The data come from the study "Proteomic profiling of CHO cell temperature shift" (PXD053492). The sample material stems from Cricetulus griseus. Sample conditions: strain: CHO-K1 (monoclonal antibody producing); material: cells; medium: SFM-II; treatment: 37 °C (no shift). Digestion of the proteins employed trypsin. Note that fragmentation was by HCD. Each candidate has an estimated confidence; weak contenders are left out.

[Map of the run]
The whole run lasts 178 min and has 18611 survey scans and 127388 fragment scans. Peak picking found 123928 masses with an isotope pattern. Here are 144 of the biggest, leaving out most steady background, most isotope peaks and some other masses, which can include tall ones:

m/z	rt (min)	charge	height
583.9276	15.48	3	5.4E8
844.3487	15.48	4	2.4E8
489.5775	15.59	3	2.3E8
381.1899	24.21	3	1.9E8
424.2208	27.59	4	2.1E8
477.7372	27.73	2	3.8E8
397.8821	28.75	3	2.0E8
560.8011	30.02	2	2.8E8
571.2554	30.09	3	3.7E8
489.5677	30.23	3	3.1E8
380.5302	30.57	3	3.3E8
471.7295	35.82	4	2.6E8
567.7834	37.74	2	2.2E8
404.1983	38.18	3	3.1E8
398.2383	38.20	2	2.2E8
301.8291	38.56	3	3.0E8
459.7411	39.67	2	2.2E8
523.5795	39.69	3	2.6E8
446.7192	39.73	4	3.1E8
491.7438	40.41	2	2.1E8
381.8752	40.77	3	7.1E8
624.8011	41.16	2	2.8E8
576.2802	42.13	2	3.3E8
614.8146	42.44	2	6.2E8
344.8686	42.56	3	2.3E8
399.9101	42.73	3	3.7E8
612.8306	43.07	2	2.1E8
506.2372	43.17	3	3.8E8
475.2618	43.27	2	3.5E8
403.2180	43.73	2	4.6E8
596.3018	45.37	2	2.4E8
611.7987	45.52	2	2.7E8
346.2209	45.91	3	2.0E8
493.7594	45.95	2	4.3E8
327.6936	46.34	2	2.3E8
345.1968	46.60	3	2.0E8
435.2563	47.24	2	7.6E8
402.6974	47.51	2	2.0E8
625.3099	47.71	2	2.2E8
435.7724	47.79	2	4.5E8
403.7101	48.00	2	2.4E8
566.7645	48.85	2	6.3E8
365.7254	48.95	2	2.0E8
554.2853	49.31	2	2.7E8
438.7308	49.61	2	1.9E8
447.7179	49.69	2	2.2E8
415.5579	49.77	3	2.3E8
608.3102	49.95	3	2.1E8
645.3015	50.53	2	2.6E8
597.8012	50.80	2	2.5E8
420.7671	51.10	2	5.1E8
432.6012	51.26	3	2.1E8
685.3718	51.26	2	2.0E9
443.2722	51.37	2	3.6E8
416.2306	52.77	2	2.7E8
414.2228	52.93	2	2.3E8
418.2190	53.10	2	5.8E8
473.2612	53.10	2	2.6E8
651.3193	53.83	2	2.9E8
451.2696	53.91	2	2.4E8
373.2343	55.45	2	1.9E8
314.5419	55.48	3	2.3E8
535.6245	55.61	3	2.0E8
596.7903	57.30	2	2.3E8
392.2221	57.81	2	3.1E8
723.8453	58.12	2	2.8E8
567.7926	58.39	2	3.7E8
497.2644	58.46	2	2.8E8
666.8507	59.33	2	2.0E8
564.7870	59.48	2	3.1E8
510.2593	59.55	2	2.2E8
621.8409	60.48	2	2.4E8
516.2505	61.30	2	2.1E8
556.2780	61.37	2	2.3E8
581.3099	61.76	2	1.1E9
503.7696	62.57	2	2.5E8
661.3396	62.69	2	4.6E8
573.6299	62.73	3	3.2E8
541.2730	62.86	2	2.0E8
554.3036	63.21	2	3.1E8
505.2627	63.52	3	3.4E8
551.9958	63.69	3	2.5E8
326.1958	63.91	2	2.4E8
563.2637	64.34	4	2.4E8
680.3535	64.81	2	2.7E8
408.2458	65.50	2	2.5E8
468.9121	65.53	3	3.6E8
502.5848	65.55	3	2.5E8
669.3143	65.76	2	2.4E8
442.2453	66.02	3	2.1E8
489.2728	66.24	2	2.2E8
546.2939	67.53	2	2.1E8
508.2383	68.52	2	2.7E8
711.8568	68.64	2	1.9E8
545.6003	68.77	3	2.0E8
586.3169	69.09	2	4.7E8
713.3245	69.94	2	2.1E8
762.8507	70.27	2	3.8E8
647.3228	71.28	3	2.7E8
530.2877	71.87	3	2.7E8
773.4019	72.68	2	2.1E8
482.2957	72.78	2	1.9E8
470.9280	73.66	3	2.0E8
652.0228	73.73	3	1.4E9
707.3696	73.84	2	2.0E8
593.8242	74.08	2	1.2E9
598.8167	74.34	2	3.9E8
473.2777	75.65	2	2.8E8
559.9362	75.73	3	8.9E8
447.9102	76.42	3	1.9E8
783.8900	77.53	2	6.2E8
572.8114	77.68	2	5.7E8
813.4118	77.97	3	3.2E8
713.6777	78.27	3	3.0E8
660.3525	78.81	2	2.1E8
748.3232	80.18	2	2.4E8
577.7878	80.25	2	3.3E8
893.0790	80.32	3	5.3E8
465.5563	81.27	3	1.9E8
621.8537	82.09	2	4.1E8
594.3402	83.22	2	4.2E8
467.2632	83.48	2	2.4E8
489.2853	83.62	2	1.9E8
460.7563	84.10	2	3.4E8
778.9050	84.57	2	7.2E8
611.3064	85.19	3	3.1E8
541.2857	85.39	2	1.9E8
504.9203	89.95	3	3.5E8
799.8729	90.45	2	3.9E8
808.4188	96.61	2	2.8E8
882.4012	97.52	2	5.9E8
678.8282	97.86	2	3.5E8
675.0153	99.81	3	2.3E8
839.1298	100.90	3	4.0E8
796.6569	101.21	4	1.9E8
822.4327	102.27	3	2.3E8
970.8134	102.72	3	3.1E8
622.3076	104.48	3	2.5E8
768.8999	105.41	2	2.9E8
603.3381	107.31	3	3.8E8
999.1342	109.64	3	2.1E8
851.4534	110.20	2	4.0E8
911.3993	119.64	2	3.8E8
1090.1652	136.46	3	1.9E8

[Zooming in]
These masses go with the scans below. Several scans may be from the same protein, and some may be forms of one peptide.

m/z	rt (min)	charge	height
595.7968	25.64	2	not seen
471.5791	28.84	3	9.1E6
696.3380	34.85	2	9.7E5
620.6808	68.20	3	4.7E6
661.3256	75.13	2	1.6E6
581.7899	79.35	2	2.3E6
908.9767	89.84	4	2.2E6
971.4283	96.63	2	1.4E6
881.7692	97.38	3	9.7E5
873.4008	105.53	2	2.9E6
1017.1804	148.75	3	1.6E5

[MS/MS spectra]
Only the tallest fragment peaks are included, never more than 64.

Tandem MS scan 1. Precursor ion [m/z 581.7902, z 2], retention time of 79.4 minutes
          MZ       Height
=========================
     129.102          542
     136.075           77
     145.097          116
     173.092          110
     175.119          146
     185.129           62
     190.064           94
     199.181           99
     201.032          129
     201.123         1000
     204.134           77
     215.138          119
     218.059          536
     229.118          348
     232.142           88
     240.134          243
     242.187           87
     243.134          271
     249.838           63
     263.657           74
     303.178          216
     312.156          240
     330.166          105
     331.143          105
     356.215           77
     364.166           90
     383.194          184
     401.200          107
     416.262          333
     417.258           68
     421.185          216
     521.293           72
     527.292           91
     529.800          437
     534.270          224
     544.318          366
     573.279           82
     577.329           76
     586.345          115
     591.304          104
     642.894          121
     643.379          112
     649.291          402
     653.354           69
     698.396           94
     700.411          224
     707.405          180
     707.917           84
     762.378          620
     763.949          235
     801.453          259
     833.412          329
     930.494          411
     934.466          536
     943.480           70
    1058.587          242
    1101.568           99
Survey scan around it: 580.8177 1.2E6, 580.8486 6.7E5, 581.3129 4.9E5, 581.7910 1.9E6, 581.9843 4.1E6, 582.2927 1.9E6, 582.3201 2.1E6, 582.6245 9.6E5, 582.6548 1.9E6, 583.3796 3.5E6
ID: DITALDLGC(cam)GK
Confidence in the match: firm
From: mRNA cap guanine-N(7) methyltransferase (Rnmt, A0A8C2QPL7)
Fragment assignments:
204.13: y2
364.17: y3
421.19: y4
534.27: y5
649.29: y6
762.38: y7
833.41: y8
934.47: y9
229.12: b2
330.17: b3
401.20: b4
129.10: y1-H2O
312.16: b3-H2O
383.19: b4-H2O
201.12: a2
573.28: p-NH3++
Probably mixed in: GC(cam)LELIKETGVQIAGR [z=3] - y1 175.12, b2 218.06, y3 303.18, b3 331.14, y4 416.26, y5 544.32, y7 700.41, y8 801.45, y9 930.49, y10 1058.59

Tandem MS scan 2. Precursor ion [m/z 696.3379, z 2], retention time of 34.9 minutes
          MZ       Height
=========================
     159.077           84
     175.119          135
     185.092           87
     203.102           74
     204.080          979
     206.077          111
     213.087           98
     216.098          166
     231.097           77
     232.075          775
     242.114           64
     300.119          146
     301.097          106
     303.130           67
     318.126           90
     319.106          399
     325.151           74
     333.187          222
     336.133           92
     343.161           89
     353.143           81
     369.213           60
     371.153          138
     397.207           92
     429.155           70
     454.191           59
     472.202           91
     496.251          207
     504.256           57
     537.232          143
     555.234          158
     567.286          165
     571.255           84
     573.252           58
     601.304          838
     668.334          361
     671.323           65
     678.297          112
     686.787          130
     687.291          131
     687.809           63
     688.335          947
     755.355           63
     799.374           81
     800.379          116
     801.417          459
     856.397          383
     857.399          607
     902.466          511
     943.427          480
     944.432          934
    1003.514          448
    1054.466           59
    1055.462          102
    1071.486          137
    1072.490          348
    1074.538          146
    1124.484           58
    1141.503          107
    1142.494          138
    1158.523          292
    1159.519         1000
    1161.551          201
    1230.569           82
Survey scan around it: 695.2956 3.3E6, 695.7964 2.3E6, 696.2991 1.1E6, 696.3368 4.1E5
ID: ETSATTLSPGASNR
Confidence in the match: firm
From: Metabotropic glutamate receptor 2 (H671_4g11713, A0A061IBC8)
Fragment assignments:
175.12: y1
504.26: y5
601.30: y6
688.34: y7
801.42: y8
902.47: y9
1003.51: y10
231.10: b2
318.13: b3
213.09: b2-H2O
300.12: b3-H2O
371.15: b4-H2O
472.20: b5-H2O
573.25: b6-H2O
203.10: a2
216.10: int. GAS
242.11: int. SPG
Probably mixed in: C(cam)ASQSGMTAYGTR [z=2] - b2 232.08, b3 319.11, y3 333.19, y4 496.25, y5 567.29, y6 668.33, y7 799.37, y8 856.40, y9 943.43, y10 1071.49, y11 1158.52

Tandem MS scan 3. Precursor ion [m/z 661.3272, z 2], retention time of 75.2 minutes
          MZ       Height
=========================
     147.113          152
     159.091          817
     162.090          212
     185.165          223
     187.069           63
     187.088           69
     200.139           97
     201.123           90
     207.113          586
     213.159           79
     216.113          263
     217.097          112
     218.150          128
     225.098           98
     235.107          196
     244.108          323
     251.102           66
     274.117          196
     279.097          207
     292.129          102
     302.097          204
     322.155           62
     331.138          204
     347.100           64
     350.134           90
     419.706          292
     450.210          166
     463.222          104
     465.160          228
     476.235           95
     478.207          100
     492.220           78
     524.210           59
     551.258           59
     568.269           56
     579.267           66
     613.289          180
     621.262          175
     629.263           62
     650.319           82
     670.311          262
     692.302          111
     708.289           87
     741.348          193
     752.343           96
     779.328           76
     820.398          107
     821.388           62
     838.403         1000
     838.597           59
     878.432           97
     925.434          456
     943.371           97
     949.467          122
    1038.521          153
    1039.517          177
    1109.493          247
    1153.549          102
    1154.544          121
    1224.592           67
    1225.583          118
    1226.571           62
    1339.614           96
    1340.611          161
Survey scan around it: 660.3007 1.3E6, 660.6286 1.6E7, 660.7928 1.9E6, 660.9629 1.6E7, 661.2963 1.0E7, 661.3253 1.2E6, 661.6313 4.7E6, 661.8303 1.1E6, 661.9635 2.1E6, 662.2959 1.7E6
ID: LVC(cam)ADIADVSMK
Confidence in the match: good
From: mRNA cap guanine-N(7) methyltransferase (Rnmt, A0A8C2QPL7)
Fragment assignments:
147.11: y1
650.32: y6
878.43: y8
949.47: y9
1109.49: y10
213.16: b2
185.17: a2
Probably mixed in: FSGWYDADLSPAGHEEAK [z=3] - y2 218.15, b2 235.11, b3 292.13, y4 476.24, b4 478.21, y6 670.31, y7 741.35, y8 838.40, y9 925.43, y10 1038.52, y11 1153.55, y12 1224.59, y13 1339.61

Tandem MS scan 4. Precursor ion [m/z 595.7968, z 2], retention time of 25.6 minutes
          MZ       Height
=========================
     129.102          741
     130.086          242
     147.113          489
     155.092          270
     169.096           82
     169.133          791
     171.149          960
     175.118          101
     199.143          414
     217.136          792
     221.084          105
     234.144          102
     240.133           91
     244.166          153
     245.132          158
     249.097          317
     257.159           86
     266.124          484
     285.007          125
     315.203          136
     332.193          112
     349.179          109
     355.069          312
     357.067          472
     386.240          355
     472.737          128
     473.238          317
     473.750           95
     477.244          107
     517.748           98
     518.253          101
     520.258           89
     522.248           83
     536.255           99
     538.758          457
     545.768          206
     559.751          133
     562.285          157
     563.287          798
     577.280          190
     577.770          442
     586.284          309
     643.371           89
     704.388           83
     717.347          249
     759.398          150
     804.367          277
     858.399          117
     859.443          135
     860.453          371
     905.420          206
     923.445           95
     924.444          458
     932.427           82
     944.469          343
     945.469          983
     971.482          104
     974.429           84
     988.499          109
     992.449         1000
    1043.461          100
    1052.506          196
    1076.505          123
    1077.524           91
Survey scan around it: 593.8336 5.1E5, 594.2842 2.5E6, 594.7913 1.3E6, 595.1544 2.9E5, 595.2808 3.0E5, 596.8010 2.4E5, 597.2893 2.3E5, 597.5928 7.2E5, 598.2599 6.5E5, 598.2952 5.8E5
ID: VVSTSGTEDAPK
Confidence in the match: firm
From: lysophospholipase (Pnpla6, A0A9J7JI58)
Fragment assignments:
147.11: y1
244.17: y2
315.20: y3
717.35: y7
804.37: y8
905.42: y9
992.45: y10
199.14: b2
129.10: y1-H2O
130.09: y1-NH3
974.43: y10-H2O
171.15: a2

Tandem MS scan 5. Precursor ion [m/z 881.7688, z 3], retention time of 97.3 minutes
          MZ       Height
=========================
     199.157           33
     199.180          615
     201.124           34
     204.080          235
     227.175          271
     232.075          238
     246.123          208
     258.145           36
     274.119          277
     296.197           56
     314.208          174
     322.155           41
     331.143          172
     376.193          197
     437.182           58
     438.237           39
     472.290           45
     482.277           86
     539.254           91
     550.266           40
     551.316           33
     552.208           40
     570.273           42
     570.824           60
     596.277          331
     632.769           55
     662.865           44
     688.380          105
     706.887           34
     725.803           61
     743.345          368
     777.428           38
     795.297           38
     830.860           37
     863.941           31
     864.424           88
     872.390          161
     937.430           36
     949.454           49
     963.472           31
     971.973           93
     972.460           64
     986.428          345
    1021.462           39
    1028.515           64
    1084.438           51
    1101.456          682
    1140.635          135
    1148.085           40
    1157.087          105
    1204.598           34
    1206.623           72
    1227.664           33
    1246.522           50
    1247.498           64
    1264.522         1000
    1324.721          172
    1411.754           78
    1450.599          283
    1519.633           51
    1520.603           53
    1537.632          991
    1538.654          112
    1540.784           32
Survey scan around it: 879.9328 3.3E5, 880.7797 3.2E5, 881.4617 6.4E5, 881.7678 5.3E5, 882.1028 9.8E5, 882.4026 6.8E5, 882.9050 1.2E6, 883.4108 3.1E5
ID: C(cam)AVGSILSEGEESPSPELIHLYQK
Confidence in the match: firm
From: Metabotropic glutamate receptor 2 (H671_4g11713, A0A061IBC8)
Fragment assignments:
438.24: y3
551.32: y4
688.38: y5
1140.64: y9
570.82: y9++
1227.66: y10
1324.72: y11
662.87: y11++
1411.75: y12
1540.78: y13
863.94: y15++
971.97: y17++
1028.52: y18++
1157.09: y21++
1206.62: y22++
232.08: b2
331.14: b3
258.15: y2-NH3
963.47: y17-NH3++
1148.09: y21-H2O++
570.27: b6-H2O
204.08: a2
Probably mixed in: LISWYDNEFGYSNR [z=2] - b2 227.18, b3 314.21, y3 376.19, y4 539.25, y5 596.28, y6 743.35, y7 872.39, y8 986.43, b8 1021.46, y9 1101.46, y10 1264.52, y11 1450.60, y12 1537.63

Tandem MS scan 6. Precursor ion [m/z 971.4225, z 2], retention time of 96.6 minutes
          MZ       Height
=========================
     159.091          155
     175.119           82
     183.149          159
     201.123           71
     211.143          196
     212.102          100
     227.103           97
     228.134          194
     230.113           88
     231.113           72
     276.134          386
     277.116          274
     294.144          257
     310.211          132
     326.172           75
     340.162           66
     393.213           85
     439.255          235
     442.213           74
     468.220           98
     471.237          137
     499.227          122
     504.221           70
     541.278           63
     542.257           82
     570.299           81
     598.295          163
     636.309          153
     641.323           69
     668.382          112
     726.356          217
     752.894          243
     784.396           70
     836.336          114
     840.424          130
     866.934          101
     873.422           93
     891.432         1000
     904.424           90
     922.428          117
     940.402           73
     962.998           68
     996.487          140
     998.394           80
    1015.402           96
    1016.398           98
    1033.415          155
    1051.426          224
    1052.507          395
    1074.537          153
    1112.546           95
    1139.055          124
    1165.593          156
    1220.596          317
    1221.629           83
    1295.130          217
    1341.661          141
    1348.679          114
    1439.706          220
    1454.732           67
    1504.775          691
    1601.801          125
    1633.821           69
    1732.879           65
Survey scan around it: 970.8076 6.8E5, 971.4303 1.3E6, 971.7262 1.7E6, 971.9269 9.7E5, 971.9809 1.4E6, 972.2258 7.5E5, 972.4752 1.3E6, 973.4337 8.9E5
ID: STGSSSSNQSQPGTGWVQF
Confidence in the match: good
From: Adaptin ear-binding coat-associated protein 2 (Necap2, A0A8C2MHK8)
Fragment assignments:
294.14: y2
393.21: y3
636.31: y5
891.43: y8
836.34: b9
1051.43: b11
276.13: y2-H2O
277.12: y2-NH3
873.42: y8-H2O
1033.42: b11-H2O
471.24: int. GWVQ
499.23: int. PGTGW
598.30: int. PGTGWV
159.09: Imm-W

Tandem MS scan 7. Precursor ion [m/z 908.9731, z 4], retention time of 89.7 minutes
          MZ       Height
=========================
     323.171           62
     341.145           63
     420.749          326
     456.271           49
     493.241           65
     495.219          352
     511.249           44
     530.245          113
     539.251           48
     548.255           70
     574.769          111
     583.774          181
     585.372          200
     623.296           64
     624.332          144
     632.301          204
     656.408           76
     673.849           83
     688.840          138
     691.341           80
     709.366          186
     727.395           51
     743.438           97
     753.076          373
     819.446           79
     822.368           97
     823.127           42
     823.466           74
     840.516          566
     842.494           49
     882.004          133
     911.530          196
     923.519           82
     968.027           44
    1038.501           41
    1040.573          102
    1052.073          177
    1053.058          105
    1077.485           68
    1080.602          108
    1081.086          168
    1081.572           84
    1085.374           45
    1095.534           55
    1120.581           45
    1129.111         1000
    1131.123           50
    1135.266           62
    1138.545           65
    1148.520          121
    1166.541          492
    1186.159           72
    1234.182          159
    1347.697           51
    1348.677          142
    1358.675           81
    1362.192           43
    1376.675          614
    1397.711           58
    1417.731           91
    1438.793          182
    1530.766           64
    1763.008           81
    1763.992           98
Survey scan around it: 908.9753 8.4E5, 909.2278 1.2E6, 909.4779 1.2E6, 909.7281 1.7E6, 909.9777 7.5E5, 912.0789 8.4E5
ID: ETSGRPPDPTGAPLPGPAGDPVKPTSLEAPSAPLLSR
Confidence in the match: good
From: lysophospholipase (Pnpla6, A0A9J7JI58)
Fragment assignments:
585.37: y5
656.41: y6
743.44: y7
420.75: y8++
911.53: y9
456.27: y9++
1040.57: y10
1438.79: y14
1763.01: y17
882.00: y17++
968.03: y19++
1052.07: y21++
1129.11: y23++
753.08: y23+++
1234.18: y25++
823.13: y25+++
548.26: b11++
1166.54: b12
583.77: b12++
632.30: b13++
1376.68: b14
688.84: b14++
1530.77: b16
823.47: y8-NH3
822.37: b8-H2O
1077.49: b11-H2O
539.25: b11-H2O++
1148.52: b12-H2O
574.77: b12-H2O++
623.30: b13-H2O++
1358.68: b14-H2O
1138.55: a12
1348.68: a14
323.17: int. PGPA
341.15: int. PAGD
495.22: int. PGPAGD

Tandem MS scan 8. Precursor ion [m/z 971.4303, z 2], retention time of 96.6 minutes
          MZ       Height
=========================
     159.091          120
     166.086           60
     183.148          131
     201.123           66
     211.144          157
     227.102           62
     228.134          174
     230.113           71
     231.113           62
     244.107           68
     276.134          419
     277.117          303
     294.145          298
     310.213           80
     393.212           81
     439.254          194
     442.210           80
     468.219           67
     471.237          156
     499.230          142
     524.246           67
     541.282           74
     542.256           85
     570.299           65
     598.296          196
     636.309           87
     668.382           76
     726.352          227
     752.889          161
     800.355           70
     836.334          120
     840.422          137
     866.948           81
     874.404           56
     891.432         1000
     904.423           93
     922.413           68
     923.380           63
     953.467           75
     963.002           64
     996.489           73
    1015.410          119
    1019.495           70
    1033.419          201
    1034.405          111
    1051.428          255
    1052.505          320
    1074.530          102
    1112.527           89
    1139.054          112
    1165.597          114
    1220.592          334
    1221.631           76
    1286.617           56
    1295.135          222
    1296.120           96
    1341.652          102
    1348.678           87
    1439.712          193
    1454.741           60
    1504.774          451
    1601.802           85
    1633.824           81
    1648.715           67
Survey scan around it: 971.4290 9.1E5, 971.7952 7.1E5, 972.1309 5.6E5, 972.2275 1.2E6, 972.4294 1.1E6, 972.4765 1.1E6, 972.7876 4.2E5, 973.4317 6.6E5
The same precursor as scan 6 and at about the same time. Recurring here: that scan's b9, b11, y2, y3, y5 and y8.
ID: STGSSSSNQSQPGTGWVQF
Confidence in the match: good
From: Adaptin ear-binding coat-associated protein 2 (Necap2, A0A8C2MHK8)
Fragment assignments:
166.09: y1
294.15: y2
393.21: y3
636.31: y5
891.43: y8
1019.50: y9
836.33: b9
923.38: b10
1051.43: b11
1648.72: b17
276.13: y2-H2O
277.12: y2-NH3
874.40: y8-NH3
1033.42: b11-H2O
1034.41: b11-NH3
471.24: int. GWVQ
499.23: int. PGTGW
598.30: int. PGTGWV
159.09: Imm-W

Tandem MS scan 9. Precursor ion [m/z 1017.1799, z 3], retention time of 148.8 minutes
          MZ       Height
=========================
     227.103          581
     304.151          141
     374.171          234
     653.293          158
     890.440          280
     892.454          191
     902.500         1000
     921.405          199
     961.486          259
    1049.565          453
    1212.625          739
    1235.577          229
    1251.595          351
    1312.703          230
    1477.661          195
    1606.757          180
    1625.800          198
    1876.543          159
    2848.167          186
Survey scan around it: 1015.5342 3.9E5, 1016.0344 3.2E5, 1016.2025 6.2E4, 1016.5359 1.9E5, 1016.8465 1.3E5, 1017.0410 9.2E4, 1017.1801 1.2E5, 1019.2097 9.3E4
ID: YDFNLEGVVDVPEFLVYFPLLTEMAK picked at isotope +1
Confidence in the match: tentative
From: mRNA cap guanine-N(7) methyltransferase (Rnmt, A0A8C2QPL7), if the peptide is right
Fragment assignments:
902.50: y8
1049.57: y9
1212.63: y10
653.29: b5
1251.60: b11
1477.66: b13
921.41: b8-NH3
1606.76: b14-H2O
227.10: int. PE
374.17: int. PEF

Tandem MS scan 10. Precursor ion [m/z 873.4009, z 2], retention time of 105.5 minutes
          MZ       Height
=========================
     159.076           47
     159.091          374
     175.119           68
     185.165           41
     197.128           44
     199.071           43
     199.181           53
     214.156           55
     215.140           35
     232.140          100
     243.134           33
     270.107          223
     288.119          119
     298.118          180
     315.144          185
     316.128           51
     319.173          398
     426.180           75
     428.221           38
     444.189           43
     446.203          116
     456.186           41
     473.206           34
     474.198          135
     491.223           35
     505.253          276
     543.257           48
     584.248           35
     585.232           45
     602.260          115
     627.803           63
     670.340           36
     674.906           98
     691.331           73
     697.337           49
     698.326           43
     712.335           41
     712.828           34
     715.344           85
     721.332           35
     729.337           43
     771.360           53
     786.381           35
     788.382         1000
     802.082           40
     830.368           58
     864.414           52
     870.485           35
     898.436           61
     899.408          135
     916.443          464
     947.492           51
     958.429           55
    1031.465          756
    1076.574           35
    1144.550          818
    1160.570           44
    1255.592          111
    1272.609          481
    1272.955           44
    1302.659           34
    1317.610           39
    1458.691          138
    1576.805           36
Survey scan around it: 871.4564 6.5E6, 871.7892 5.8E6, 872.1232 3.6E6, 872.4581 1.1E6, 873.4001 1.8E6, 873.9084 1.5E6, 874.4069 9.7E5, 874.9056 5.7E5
ID: ASEWQLDQPWWSGR
Confidence in the match: firm
From: Adaptin ear-binding coat-associated protein 2 (Necap2, A0A8C2MHK8)
Fragment assignments:
175.12: y1
232.14: y2
319.17: y3
505.25: y4
691.33: y5
788.38: y6
916.44: y7
1031.47: y8
1144.55: y9
1272.61: y10
1458.69: y11
159.08: b2
288.12: b3
474.20: b4
602.26: b5
715.34: b6
830.37: b7
958.43: b8
771.36: y6-NH3
898.44: y7-H2O
899.41: y7-NH3
1255.59: y10-NH3
627.80: y10-H2O++
721.33: y11-NH3++
270.11: b3-H2O
456.19: b4-H2O
584.25: b5-H2O
585.23: b5-NH3
697.34: b6-H2O
446.20: a4
298.12: int. EW-H2O
315.14: int. WQ
316.13: int. EW
426.18: int. EWQ-H2O
444.19: int. EWQ
543.26: int. WQLD
159.09: Imm-W

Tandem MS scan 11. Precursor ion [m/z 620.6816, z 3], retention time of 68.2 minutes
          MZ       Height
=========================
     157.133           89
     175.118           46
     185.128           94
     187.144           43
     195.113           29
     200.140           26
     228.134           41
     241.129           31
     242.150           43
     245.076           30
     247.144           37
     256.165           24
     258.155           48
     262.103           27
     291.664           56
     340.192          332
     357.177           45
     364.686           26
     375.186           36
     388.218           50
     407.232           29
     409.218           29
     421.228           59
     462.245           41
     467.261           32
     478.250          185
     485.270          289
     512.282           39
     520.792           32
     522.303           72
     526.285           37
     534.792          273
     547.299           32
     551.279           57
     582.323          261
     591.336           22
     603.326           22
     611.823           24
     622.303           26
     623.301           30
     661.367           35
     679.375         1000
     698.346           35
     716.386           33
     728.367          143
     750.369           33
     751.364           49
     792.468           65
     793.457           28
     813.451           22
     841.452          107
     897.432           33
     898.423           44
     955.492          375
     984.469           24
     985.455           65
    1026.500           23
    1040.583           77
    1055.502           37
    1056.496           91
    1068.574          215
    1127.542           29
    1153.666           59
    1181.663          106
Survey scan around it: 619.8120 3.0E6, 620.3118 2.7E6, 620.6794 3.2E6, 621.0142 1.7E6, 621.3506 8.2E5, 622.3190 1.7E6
ID: TRPASTGGLNLLPPPPGSK
Confidence in the match: firm
From: Adaptin ear-binding coat-associated protein 2 (Necap2, A0A8C2MHK8)
Fragment assignments:
388.22: y4
485.27: y5
582.32: y6
291.66: y6++
679.38: y7
340.19: y7++
258.16: b2
728.37: b8
364.69: b8++
841.45: b9
421.23: b9++
955.49: b10
478.25: b10++
1068.57: b11
534.79: b11++
1181.66: b12
591.34: b12++
467.26: y5-H2O
661.37: y7-H2O
241.13: b2-NH3
409.22: b4-NH3
813.45: a9
1040.58: a11
1153.67: a12
195.11: int. PP
200.14: int. LN-CO
228.13: int. LN
357.18: int. PAST

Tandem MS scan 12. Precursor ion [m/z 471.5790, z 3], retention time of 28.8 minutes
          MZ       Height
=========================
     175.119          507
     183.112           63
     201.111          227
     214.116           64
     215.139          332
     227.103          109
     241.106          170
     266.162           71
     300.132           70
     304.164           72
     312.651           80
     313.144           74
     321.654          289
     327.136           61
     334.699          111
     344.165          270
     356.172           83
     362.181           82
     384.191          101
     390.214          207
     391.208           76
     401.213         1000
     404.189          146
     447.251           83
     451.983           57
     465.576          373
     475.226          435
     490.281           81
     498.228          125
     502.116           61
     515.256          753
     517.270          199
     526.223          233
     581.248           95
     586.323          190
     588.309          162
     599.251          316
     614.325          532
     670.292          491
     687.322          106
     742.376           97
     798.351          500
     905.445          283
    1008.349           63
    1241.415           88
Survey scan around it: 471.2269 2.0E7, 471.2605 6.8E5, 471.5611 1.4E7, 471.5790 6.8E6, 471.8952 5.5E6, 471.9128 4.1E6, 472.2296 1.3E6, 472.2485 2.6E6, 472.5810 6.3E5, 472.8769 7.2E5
ID: no confident match
Some peaks fit a peptide that may have been co-isolated: AFHNEAQVNPER [z=3] - y1 175.12, y2 304.16, b3 356.17, y3 401.21, y4 515.26, y5 614.33, b6 670.29, b7 798.35

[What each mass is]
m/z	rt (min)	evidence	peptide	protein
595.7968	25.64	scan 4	VVSTSGTEDAPK	Pnpla6
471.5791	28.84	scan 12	unlabelled	-
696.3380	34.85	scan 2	ETSATTLSPGASNR	Metabotropic glutamate receptor 2 (A0A061IBC8)
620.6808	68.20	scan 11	TRPASTGGLNLLPPPPGSK	Necap2
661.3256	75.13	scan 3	LVC(cam)ADIADVSMK	Rnmt
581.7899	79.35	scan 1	DITALDLGC(cam)GK	Rnmt
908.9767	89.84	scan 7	ETSGRPPDPTGAPLPGPAGDPVKPTSLEAPSAPLLSR	Pnpla6
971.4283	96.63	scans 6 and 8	STGSSSSNQSQPGTGWVQF	Necap2
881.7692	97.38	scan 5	C(cam)AVGSILSEGEESPSPELIHLYQK	Metabotropic glutamate receptor 2 (A0A061IBC8)
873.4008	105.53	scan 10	ASEWQLDQPWWSGR	Necap2
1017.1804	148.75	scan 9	YDFNLEGVVDVPEFLVYFPLLTEMAK picked at isotope +1 (uncertain)	Rnmt, if the peptide is right

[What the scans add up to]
- Scans 1 and 3: 2 peptides of mRNA cap guanine-N(7) methyltransferase (Rnmt, A0A8C2QPL7). These scans cover residues 180-190 and 205-216 of its 458 residues. Scan 9 may belong here too.
- Scans 2 and 5: 2 peptides of Metabotropic glutamate receptor 2 (H671_4g11713, A0A061IBC8). These scans cover residues 1260-1283 and 1402-1415 of its 2357 residues.
- Scans 4 and 7: 2 peptides of lysophospholipase (Pnpla6, A0A9J7JI58). These scans cover residues 354-402 of its 1355 residues.
- Scans 6, 8, 10 and 11: 3 peptides of Adaptin ear-binding coat-associated protein 2 (Necap2, A0A8C2MHK8). These scans cover residues 32-45, 177-195 and 249-267 of its 267 residues.